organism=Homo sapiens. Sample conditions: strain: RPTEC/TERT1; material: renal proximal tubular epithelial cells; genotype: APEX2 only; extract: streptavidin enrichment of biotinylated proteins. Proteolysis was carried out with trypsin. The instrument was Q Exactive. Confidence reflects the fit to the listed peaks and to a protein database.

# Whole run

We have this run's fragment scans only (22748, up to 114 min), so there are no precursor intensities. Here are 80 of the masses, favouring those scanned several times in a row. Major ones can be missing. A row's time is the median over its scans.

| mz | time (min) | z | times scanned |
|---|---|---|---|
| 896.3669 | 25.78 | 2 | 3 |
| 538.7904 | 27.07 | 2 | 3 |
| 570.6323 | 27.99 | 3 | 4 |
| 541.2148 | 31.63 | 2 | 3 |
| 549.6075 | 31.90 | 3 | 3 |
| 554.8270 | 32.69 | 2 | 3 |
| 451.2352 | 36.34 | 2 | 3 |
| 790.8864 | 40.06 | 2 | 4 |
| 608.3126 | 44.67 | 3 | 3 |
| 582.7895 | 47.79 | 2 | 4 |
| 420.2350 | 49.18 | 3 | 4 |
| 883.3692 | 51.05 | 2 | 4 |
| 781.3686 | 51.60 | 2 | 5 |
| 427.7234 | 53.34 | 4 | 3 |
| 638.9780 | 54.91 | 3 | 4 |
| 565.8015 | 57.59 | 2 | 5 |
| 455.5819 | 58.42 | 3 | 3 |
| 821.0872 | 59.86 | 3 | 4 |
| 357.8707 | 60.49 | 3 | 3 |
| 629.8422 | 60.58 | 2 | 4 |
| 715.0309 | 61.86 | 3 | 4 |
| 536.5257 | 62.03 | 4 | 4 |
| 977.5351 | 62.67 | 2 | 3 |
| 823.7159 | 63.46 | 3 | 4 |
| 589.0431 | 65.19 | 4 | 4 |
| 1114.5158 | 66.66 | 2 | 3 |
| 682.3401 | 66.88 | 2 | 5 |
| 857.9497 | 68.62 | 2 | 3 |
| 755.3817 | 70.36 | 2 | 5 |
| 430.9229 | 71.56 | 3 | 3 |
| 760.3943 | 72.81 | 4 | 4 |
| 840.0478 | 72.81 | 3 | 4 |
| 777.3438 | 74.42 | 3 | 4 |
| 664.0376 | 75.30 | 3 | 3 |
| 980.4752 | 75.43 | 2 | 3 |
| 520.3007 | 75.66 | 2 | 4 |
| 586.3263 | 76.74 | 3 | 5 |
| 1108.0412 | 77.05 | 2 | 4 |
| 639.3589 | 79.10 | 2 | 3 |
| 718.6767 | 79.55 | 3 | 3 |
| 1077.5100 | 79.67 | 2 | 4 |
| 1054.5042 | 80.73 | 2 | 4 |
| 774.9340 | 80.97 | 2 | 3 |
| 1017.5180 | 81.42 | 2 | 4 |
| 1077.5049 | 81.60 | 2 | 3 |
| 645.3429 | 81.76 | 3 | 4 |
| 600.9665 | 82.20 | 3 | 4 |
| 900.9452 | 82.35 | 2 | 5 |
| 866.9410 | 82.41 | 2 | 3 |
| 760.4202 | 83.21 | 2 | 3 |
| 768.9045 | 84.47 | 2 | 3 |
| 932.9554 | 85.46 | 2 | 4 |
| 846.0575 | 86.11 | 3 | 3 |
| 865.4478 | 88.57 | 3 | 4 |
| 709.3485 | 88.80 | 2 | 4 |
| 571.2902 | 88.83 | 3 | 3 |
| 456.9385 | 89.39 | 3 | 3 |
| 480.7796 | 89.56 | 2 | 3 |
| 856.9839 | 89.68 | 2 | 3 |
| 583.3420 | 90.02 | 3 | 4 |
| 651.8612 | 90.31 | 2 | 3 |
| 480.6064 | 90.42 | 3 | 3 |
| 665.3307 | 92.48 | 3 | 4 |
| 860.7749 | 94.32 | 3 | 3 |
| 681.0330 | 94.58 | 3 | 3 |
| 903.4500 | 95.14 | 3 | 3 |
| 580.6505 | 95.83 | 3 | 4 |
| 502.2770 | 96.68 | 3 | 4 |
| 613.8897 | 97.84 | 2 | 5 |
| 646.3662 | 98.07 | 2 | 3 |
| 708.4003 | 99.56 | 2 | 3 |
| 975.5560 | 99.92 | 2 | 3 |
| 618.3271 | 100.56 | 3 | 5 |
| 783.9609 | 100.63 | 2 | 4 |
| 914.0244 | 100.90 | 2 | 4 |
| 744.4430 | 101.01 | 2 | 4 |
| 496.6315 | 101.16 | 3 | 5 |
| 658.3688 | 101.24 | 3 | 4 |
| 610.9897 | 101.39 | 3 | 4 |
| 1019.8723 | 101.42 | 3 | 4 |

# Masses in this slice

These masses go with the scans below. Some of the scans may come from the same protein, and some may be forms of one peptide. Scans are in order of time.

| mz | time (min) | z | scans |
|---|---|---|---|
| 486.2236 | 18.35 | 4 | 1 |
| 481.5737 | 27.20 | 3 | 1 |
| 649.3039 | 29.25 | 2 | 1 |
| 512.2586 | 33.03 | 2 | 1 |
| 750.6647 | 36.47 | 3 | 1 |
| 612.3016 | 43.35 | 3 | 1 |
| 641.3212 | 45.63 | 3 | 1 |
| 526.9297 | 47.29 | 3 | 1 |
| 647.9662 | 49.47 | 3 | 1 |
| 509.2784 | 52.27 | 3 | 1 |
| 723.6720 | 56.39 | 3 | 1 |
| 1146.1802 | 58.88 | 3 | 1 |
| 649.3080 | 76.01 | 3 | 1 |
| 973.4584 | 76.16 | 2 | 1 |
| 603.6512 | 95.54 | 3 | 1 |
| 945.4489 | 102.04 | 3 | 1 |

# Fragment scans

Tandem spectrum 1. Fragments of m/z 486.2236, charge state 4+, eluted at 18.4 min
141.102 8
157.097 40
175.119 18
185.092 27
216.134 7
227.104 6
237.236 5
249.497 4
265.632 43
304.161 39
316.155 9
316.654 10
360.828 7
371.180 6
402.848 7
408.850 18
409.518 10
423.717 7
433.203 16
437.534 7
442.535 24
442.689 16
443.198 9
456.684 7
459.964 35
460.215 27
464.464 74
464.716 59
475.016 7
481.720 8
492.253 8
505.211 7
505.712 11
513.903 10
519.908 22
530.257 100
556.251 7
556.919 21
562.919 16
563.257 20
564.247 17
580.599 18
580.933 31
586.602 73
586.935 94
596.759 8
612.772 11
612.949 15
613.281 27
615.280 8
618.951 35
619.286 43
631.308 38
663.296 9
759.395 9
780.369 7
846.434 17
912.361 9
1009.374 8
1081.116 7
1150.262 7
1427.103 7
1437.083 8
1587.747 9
Proposed sequence: SPAEC[Carbamidomethyl]REEHSKTPEER
How sure: 99%
Protein: 182 kDa tankyrase-1-binding protein (TNKS1BP1, Q9C0C2)
Peaks accounted for:
a(2)	157.097
y(1)	175.119
b(2)	185.092
int SK	216.134
int PE	227.104
y(4)^2	265.632
y(2)	304.161
y(5)^2	316.155
y(7)^2	423.717
y(3)	433.203
y(15)^4	464.464
y(15)^4 isotope	464.716
precursor-H2O^4	481.720
y(8)^2	492.253
y(12)^3	519.908
y(4)	530.257
y(13)^3	562.919
y(13)^3 isotope	563.257
y(14)^3	586.602
y(14)^3 isotope	586.935
y(10)-NH3^2	612.772
y(15)^3	618.951
y(15)^3 isotope	619.286
y(5)	631.308
y(6)	759.395
y(7)	846.434

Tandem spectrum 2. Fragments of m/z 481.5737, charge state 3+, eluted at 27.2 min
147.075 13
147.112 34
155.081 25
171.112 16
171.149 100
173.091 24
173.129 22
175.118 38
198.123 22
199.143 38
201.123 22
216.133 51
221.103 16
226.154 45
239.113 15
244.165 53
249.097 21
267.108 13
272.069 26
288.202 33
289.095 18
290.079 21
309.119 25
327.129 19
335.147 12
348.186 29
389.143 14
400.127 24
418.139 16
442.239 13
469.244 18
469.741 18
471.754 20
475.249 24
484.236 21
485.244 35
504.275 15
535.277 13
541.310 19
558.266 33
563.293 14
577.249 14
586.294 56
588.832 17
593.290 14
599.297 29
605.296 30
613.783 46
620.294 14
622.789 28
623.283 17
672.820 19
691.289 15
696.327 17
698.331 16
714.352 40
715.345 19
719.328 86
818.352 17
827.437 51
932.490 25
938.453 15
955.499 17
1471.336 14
Proposed sequence: VVEC[Carbamidomethyl]QLQTHNSK
How sure: 99%
Protein: Serine/threonine-protein kinase WNK4 (WNK4, Q96J92)
Peaks accounted for:
y(1)	147.112
a(2)	171.149
b(2)	199.143
y(2)-H2O	216.133
y(3)	348.186
int EC[Carbamidomethyl]Q-H2O	400.127
int EC[Carbamidomethyl]Q	418.139
y(8)-H2O^2	469.244
y(8)-NH3^2	469.741
y(4)	485.244
y(9)^2	558.266
y(5)	586.294
b(10)^2	605.296
y(10)-H2O^2	613.783
y(10)^2	622.789
y(6)	714.352
y(7)	827.437
y(8)-NH3	938.453
y(8)	955.499

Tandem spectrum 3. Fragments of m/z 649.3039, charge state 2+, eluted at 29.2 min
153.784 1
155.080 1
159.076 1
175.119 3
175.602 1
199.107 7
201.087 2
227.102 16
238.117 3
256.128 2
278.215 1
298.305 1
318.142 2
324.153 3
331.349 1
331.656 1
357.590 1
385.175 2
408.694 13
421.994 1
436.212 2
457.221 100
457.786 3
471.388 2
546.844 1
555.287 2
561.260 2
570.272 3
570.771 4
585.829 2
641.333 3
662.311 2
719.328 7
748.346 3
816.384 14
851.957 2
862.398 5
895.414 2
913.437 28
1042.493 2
Proposed sequence: ASPEPPGPESSSR
How sure: 99%
Protein: 182 kDa tankyrase-1-binding protein (TNKS1BP1, Q9C0C2)
Peaks accounted for:
int PG	155.080
b(2)	159.076
y(1)	175.119
int PE-CO	199.107
int PE	227.102
b(3)-H2O	238.117
b(3)	256.128
int PEP	324.153
y(6)^2	331.656
b(4)	385.175
y(8)^2	408.694
y(4)	436.212
y(9)^2	457.221
b(6)-H2O	561.260
y(11)^2	570.272
y(11)^2 isotope	570.771
y(6)	662.311
y(7)	719.328
y(8)	816.384
b(9)	862.398
y(9)-H2O	895.414
y(9)	913.437
y(10)	1042.493

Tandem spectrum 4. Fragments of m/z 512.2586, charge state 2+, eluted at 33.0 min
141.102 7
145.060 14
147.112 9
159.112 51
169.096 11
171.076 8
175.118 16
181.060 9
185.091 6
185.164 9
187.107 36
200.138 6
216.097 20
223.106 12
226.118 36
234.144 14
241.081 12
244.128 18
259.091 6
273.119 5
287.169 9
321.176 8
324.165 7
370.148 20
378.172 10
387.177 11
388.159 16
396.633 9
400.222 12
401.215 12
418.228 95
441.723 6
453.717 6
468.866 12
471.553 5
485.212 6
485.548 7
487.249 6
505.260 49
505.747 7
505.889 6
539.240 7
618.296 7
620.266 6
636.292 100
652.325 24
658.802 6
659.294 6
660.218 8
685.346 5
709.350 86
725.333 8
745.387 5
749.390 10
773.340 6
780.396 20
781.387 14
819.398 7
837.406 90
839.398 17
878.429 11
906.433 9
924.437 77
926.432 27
Proposed sequence: VSGAGFSPSSK
How sure: 99%
Protein: 182 kDa tankyrase-1-binding protein (TNKS1BP1, Q9C0C2)
Peaks accounted for:
int SG	145.060
y(1)	147.112
a(2)	159.112
b(2)-H2O	169.096
int SP	185.091
b(2)	187.107
int SGA	216.097
b(3)-H2O	226.118
y(2)	234.144
b(3)	244.128
int SGAG	273.119
y(3)	321.176
y(4)-H2O	400.222
y(4)	418.228
y(10)-H2O^2	453.717
y(5)-H2O	487.249
y(5)	505.260
y(6)	652.325
y(7)	709.350
y(9)-H2O	819.398
y(9)	837.406
y(10)-H2O	906.433
y(10)	924.437

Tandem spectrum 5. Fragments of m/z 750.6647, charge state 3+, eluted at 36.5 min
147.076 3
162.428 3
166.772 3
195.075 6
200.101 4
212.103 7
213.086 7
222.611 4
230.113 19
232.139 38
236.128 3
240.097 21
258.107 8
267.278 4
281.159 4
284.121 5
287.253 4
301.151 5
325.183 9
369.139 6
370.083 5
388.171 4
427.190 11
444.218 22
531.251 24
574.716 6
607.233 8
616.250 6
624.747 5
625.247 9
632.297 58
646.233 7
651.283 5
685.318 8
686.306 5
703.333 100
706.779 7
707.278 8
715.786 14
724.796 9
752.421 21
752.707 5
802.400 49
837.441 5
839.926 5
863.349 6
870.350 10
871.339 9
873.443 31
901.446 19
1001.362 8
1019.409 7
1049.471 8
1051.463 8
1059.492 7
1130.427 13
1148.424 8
Proposed sequence: EQEEKEDMETQAVATSPDGR
How sure: 99%
Protein: Serine/threonine-protein kinase WNK4 (WNK4, Q96J92)
Peaks accounted for:
int QA	200.101
int PD	213.086
y(4)^2	222.611
a(2)	230.113
y(2)	232.139
b(2)-H2O	240.097
b(2)	258.107
int TQA	301.151
b(3)-H2O	369.139
y(4)-NH3	427.190
y(4)	444.218
y(5)	531.251
b(9)^2	574.716
b(10)-H2O^2	616.250
b(10)^2	625.247
y(6)	632.297
y(7)-H2O	685.318
y(7)-NH3	686.306
y(7)	703.333
b(12)-H2O^2	715.786
b(12)^2	724.796
y(8)	802.400
b(7)-H2O	870.350
b(7)-NH3	871.339
y(9)	873.443
b(8)	1019.409
b(9)-H2O	1130.427
b(9)	1148.424

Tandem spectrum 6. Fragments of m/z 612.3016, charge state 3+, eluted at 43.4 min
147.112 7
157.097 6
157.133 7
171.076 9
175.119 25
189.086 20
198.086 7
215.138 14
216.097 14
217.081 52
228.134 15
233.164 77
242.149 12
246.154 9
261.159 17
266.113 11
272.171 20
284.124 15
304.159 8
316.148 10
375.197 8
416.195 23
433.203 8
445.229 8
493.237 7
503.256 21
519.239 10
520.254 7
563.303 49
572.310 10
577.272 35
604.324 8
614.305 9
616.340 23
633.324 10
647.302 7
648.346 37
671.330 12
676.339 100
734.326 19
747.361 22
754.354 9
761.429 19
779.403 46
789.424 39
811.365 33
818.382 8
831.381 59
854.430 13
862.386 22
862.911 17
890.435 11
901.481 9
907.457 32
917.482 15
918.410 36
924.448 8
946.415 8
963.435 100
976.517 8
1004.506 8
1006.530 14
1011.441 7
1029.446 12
Proposed sequence: RFSEGVLQSPSQDQEK
How sure: 99%
Protein: 182 kDa tankyrase-1-binding protein (TNKS1BP1, Q9C0C2)
Peaks accounted for:
y(1)	147.112
y(7)^2	416.195
y(4)	519.239
b(4)	520.254
b(5)	577.272
y(5)	647.302
a(6)	648.346
b(6)	676.339
y(6)	734.326
a(7)	761.429
b(7)	789.424
y(7)	831.381
b(8)	917.482
y(8)	918.410
a(9)	976.517
b(9)	1004.506
y(9)-NH3	1029.446

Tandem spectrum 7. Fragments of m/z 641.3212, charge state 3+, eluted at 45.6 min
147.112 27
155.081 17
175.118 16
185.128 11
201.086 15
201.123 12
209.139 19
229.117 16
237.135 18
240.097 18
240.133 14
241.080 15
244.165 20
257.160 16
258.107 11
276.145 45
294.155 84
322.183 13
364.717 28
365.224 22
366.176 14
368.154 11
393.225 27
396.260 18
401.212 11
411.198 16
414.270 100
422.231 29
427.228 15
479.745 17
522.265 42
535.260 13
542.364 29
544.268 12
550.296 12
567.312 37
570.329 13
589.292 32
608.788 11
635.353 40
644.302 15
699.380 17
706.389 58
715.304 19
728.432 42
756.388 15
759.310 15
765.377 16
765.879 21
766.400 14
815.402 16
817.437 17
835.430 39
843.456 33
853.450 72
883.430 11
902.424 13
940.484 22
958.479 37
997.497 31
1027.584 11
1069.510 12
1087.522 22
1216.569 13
Proposed sequence: GVHVELAEEDDGEKPGLK
How sure: 99%
Protein: Serine/threonine-protein kinase WNK4 (WNK4, Q96J92)
Peaks accounted for:
y(1)	147.112
int PG	155.081
int LA	185.128
int AE	201.086
int VE-CO	201.123
int VH-CO	209.139
int VE	229.117
int VH	237.135
b(3)-H2O	276.145
b(3)	294.155
y(7)^2	364.717
int HVE	366.176
b(4)	393.225
y(4)-H2O	396.260
y(4)	414.270
y(8)^2	422.231
y(9)^2	479.745
b(5)	522.265
y(10)-H2O^2	535.260
y(5)	542.364
y(10)^2	544.268
y(16)^3	589.292
y(11)^2	608.788
b(6)	635.353
y(12)^2	644.302
b(7)	706.389
y(7)	728.432
y(14)^2	765.377
y(14)^2 isotope	765.879
b(8)	835.430
y(8)	843.456
y(16)^2	883.430
y(9)-H2O	940.484
y(9)	958.479
y(10)-H2O	1069.510
y(10)	1087.522
y(11)	1216.569

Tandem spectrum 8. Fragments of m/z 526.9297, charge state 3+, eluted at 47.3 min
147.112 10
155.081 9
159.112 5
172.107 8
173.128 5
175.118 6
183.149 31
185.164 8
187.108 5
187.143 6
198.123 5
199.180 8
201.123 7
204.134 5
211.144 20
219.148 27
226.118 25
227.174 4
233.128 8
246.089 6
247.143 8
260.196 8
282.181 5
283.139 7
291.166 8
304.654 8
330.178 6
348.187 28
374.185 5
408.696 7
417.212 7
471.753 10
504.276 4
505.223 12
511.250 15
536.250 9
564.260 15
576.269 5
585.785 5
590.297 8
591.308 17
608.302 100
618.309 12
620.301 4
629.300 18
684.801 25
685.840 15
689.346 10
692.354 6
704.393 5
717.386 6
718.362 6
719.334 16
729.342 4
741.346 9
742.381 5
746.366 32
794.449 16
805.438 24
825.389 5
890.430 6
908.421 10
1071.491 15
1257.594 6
Proposed sequence: KMNMLAGPQPYGGSK
How sure: 98%
Protein: 182 kDa tankyrase-1-binding protein (TNKS1BP1, Q9C0C2)
Peaks accounted for:
y(1)	147.112
int AGP	226.118
int GPQ	283.139
y(3)	291.166
y(6)^2	304.654
y(4)-H2O	330.178
y(4)	348.187
b(3)	374.185
y(8)-NH3^2	408.696
y(8)^2	417.212
b(4)	505.223
y(5)	511.250
y(6)-H2O	590.297
y(6)	608.302
b(5)	618.309
b(6)	689.346
y(7)-NH3	719.334
b(7)-NH3	729.342
b(7)	746.366
y(9)	890.430

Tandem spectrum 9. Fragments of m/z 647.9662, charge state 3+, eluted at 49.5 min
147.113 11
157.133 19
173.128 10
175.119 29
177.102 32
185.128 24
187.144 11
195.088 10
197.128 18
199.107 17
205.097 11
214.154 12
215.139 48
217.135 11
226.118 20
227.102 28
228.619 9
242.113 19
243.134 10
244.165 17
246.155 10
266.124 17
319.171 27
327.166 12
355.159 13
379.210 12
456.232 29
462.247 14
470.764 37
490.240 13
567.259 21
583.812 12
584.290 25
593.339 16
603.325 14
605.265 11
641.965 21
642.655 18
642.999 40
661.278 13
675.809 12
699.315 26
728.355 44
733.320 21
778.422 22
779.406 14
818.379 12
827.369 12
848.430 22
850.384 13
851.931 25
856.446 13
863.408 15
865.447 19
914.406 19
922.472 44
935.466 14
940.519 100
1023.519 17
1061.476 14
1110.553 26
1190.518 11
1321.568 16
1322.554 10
Proposed sequence: EIAGHIMEFSQDQHGSR
How sure: 99%
Protein: Pumilio homolog 1 (PUM1, Q14671)
Peaks accounted for:
y(1)	175.119
a(2)	215.139
y(4)^2	228.619
b(2)	243.134
int AGH	266.124
y(3)	319.171
int IAGH	379.210
y(4)	456.232
b(5)-H2O	490.240
y(5)-NH3	567.259
y(5)	584.290
b(6)-H2O	603.325
precursor-H2O^3	641.965
y(11)^2	661.278
y(6)	699.315
y(7)	827.369
y(15)^2	850.384
b(8)-H2O	863.408
y(8)	914.406
y(9)	1061.476
y(10)	1190.518
y(11)	1321.568

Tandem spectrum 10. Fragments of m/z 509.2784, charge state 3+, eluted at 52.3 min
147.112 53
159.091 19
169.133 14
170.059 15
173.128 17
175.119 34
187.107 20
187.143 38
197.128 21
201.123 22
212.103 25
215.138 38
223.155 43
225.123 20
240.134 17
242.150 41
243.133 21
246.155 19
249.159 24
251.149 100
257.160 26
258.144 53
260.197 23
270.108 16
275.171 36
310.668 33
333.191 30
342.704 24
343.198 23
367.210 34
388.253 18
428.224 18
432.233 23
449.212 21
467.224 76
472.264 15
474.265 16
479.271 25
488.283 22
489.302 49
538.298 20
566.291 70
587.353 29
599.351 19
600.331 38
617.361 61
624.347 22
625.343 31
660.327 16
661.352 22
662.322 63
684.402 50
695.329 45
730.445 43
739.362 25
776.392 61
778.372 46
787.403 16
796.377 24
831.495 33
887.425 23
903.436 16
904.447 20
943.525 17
Proposed sequence: HLSEVETLQTLQK
How sure: 99%
Protein: Serine/threonine-protein kinase WNK4 (WNK4, Q96J92)
Peaks accounted for:
y(1)	147.112
int LS-CO	173.128
int TL-CO	187.143
int TL-H2O	197.128
int LS	201.123
int TL	215.138
a(2)	223.155
int LQ	242.150
b(2)	251.149
y(2)-H2O	257.160
y(2)-NH3	258.144
y(2)	275.171
int TLQ	343.198
y(3)	388.253
b(4)-H2O	449.212
b(4)	467.224
y(4)	489.302
a(5)	538.298
b(5)	566.291
y(5)-H2O	599.351
y(5)-NH3	600.331
y(5)	617.361
b(6)	695.329
y(6)	730.445
b(7)-H2O	778.372
b(7)	796.377
y(7)	831.495

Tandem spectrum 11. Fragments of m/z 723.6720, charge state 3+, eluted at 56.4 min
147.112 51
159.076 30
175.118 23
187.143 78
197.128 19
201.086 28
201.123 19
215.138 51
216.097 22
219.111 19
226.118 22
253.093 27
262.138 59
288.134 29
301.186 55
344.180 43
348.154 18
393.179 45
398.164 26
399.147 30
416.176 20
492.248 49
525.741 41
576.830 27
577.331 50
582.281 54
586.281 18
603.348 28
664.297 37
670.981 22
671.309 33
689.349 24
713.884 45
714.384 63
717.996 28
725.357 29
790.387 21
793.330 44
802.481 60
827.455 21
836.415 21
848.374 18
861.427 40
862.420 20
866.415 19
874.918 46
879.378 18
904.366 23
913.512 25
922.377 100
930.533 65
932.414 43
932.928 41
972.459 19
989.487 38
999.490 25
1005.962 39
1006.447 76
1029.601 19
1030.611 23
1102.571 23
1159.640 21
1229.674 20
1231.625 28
Proposed sequence: GTFDGDKLGDLKEEGDVMDK
How sure: 99%
Protein: Pumilio homolog 1 (PUM1, Q14671)
Peaks accounted for:
y(1)	147.112
b(2)	159.076
y(2)	262.138
b(3)-H2O	288.134
y(3)	393.179
int DGDK	416.176
y(4)	492.248
y(9)^2	525.741
y(10)^2	582.281
y(6)	664.297
y(18)^3	670.981
y(18)^3 isotope	671.309
precursor-NH3^3	717.996
y(7)	793.330
y(16)-NH3^2	866.415
y(16)^2	874.918
y(8)-H2O	904.366
y(8)	922.377
y(18)^2	1005.962
b(10)	1006.447

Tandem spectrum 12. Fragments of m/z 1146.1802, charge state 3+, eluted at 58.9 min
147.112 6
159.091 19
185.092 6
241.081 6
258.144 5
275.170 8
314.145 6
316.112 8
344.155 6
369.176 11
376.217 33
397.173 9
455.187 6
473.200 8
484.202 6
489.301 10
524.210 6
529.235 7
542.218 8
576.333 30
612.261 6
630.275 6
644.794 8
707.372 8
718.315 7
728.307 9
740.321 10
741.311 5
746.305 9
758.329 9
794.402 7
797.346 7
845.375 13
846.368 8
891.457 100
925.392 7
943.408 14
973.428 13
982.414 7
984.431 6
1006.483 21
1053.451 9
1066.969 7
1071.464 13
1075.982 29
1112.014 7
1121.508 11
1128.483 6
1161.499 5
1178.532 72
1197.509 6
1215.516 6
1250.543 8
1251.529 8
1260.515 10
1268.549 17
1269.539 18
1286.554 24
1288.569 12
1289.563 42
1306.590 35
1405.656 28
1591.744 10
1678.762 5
Proposed sequence: EEGVSQQGQGAGSAPSGSGSSWVQGDDPSMSLTQK
How sure: 99%
Protein: 182 kDa tankyrase-1-binding protein (TNKS1BP1, Q9C0C2)
Peaks accounted for:
y(1)	147.112
W immonium	159.091
int PS	185.092
b(2)-H2O	241.081
y(2)-NH3	258.144
y(2)	275.170
int QQG	314.145
b(3)	316.112
int SQQ	344.155
y(3)	376.217
b(4)-H2O	397.173
int PSGSGS	473.200
b(5)-H2O	484.202
y(4)	489.301
y(5)	576.333
b(6)-H2O	612.261
b(6)	630.275
y(12)-H2O^2	644.794
y(6)	707.372
b(7)-H2O	740.321
b(7)	758.329
y(7)	794.402
b(8)-H2O	797.346
y(8)	891.457
b(9)-H2O	925.392
b(9)	943.408
b(10)-H2O	982.414
y(9)	1006.483
b(11)-H2O	1053.451
y(21)-H2O^2	1066.969
b(11)	1071.464
y(21)^2	1075.982
y(10)	1121.508
b(12)	1128.483
y(11)-NH3	1161.499
y(11)	1178.532
b(13)-H2O	1197.509
b(13)	1215.516
b(14)-H2O	1268.549
b(14)-NH3	1269.539
b(14)	1286.554
y(12)-H2O	1288.569
y(12)-NH3	1289.563
y(12)	1306.590
y(13)	1405.656
y(14)	1591.744
y(15)	1678.762

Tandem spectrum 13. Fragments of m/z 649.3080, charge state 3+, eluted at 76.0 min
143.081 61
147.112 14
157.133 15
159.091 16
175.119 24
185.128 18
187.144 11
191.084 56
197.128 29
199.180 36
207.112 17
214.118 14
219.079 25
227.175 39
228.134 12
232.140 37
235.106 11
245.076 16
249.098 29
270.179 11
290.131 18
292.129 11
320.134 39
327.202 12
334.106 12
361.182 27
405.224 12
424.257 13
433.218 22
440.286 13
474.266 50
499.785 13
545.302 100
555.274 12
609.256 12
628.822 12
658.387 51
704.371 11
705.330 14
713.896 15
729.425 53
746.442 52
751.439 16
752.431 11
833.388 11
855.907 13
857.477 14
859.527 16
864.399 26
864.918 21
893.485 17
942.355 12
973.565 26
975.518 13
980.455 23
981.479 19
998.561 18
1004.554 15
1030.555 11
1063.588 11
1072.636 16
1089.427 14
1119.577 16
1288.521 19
Proposed sequence: SMDELNHDFQALALEGR
How sure: 99%
Protein: Pumilio homolog 1 (PUM1, Q14671)
Peaks accounted for:
y(1)	175.119
a(2)	191.084
b(2)	219.079
y(2)	232.140
b(3)	334.106
y(3)	361.182
y(4)	474.266
y(5)	545.302
y(11)^2	628.822
y(6)	658.387
y(7)	729.425
y(15)-NH3^2	855.907
y(8)	857.477
b(8)	942.355
y(9)	1004.554
b(9)	1089.427
y(10)	1119.577
b(11)	1288.521

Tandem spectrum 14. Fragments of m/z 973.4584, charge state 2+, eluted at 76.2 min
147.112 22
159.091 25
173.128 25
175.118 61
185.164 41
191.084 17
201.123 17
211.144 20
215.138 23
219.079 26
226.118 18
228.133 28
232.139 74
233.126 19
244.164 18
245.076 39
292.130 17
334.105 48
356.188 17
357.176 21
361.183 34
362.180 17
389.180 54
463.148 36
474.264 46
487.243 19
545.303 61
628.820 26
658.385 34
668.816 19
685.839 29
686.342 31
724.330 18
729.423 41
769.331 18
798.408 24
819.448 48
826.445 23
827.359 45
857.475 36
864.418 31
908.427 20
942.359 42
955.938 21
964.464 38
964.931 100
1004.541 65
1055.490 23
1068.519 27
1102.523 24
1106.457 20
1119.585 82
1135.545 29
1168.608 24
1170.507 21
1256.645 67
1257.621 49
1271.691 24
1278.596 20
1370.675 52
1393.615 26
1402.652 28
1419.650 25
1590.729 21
The same neutral mass as scan 13, at another charge and at about the same time. Recurring here: that scan's y(4), y(5), y(6), y(7), y(8), y(9), y(10) and y(11)^2.
Proposed sequence: SMDELNHDFQALALEGR
How sure: 99%
Protein: Pumilio homolog 1 (PUM1, Q14671)
Peaks accounted for:
y(1)	175.118
a(2)	191.084
b(2)	219.079
int LN	228.133
y(2)	232.139
int DE	245.076
b(3)	334.105
int ELN	357.176
y(3)	361.183
b(4)	463.148
y(4)	474.264
y(5)	545.303
y(11)^2	628.820
y(6)	658.385
y(12)^2	685.839
y(12)^2 isotope	686.342
y(7)	729.423
y(8)	857.475
y(15)^2	864.418
b(8)	942.359
precursor-NH3^2	964.931
y(9)	1004.541
y(10)	1119.585
y(11)	1256.645
y(12)	1370.675

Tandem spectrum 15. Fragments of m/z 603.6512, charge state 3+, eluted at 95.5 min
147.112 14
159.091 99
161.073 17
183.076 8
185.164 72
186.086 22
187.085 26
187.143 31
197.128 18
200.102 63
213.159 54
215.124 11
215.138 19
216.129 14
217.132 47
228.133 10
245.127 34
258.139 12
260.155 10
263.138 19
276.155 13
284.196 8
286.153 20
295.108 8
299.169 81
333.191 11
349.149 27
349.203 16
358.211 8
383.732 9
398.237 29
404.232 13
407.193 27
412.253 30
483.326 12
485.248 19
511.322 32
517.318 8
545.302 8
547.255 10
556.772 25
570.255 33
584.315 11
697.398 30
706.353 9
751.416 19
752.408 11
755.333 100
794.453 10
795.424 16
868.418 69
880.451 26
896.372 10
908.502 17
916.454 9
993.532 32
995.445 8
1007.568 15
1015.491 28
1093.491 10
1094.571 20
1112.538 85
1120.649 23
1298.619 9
Proposed sequence: IVAQVWPFLGQYMEK
How sure: 99%
Protein: Extended synaptotagmin-1 (ESYT1, Q9BSJ8)
Peaks accounted for:
y(1)	147.112
W immonium	159.091
a(2)	185.164
int GQ	186.086
int AQ	200.102
b(2)	213.159
int PF-CO	217.132
int QV	228.133
int PF	245.127
y(2)	276.155
b(3)	284.196
int VW	286.153
int YM	295.108
int VAQ	299.169
int GQY	349.149
int PFL	358.211
int VAQV	398.237
y(3)	407.193
b(4)	412.253
a(5)	483.326
int AQVW	485.248
b(5)	511.322
y(9)^2	556.772
y(4)	570.255
b(6)	697.398
int PFLGQY	706.353
y(6)	755.333
b(7)	794.453
y(7)	868.418
y(8)	1015.491
y(9)	1112.538
y(10)	1298.619

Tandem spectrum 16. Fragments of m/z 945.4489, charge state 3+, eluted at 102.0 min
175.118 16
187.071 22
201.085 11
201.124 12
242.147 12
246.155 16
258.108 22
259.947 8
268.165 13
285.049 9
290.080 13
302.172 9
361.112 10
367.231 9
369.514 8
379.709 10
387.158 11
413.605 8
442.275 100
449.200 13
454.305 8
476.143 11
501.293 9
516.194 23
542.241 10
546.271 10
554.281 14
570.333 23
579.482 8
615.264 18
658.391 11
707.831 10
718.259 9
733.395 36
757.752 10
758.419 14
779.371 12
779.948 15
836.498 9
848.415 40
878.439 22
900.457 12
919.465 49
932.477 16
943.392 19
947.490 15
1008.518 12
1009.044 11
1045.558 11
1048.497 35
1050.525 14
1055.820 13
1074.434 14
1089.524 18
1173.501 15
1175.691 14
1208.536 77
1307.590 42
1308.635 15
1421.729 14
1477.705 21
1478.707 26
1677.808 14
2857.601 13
Proposed sequence: DAAEEVAQEMVALGLVC[Carbamidomethyl]EADYQPVAR
How sure: 99%
Protein: Serine/threonine-protein kinase WNK4 (WNK4, Q96J92)
Peaks accounted for:
y(1)	175.118
b(2)	187.071
int AE	201.085
int ALG	242.147
y(2)	246.155
b(3)	258.108
int PVA	268.165
int C[Carbamidomethyl]E	290.080
y(4)	442.275
int C[Carbamidomethyl]EAD	476.143
b(5)	516.194
y(5)	570.333
b(6)	615.264
y(6)	733.395
y(7)	848.415
y(8)	919.465
b(9)	943.392
y(9)	1048.497
b(10)	1074.434
b(11)	1173.501
y(10)	1208.536
y(11)	1307.590
y(13)	1477.705
y(13) isotope	1478.707

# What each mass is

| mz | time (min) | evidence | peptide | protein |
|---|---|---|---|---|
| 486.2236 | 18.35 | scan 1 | SPAEC[Carbamidomethyl]REEHSKTPEER | TNKS1BP1 |
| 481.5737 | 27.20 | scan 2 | VVEC[Carbamidomethyl]QLQTHNSK | WNK4 |
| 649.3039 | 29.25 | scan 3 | ASPEPPGPESSSR | TNKS1BP1 |
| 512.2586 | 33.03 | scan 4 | VSGAGFSPSSK | TNKS1BP1 |
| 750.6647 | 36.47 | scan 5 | EQEEKEDMETQAVATSPDGR | WNK4 |
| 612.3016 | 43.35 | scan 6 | RFSEGVLQSPSQDQEK | TNKS1BP1 |
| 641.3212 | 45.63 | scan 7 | GVHVELAEEDDGEKPGLK | WNK4 |
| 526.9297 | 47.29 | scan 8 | KMNMLAGPQPYGGSK | TNKS1BP1 |
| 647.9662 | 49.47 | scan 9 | EIAGHIMEFSQDQHGSR | PUM1 |
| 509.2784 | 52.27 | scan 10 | HLSEVETLQTLQK | WNK4 |
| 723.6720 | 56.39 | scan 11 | GTFDGDKLGDLKEEGDVMDK | PUM1 |
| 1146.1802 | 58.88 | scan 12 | EEGVSQQGQGAGSAPSGSGSSWVQGDDPSMSLTQK | TNKS1BP1 |
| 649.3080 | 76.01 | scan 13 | SMDELNHDFQALALEGR | PUM1 |
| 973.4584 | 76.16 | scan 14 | SMDELNHDFQALALEGR | PUM1 |
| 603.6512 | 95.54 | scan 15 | IVAQVWPFLGQYMEK | ESYT1 |
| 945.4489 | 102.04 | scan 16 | DAAEEVAQEMVALGLVC[Carbamidomethyl]EADYQPVAR | WNK4 |

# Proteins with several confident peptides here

- Scans 1, 3, 4, 6, 8 and 12: 6 peptides of 182 kDa tankyrase-1-binding protein (TNKS1BP1, Q9C0C2). These scans cover residues 80-94, 228-243, 427-442, 521-555, 671-683 and 1132-1142 of its 1729 residues.
- Scans 2, 5, 7, 10 and 16: 5 peptides of Serine/threonine-protein kinase WNK4 (WNK4, Q96J92). These scans cover residues 153-172, 437-454, 483-508, 688-699 and 1145-1157 of its 1243 residues.
- Scans 9, 11, 13 and 14: 3 peptides of Pumilio homolog 1 (PUM1, Q14671). These scans cover residues 124-140, 259-278 and 848-864 of its 1186 residues.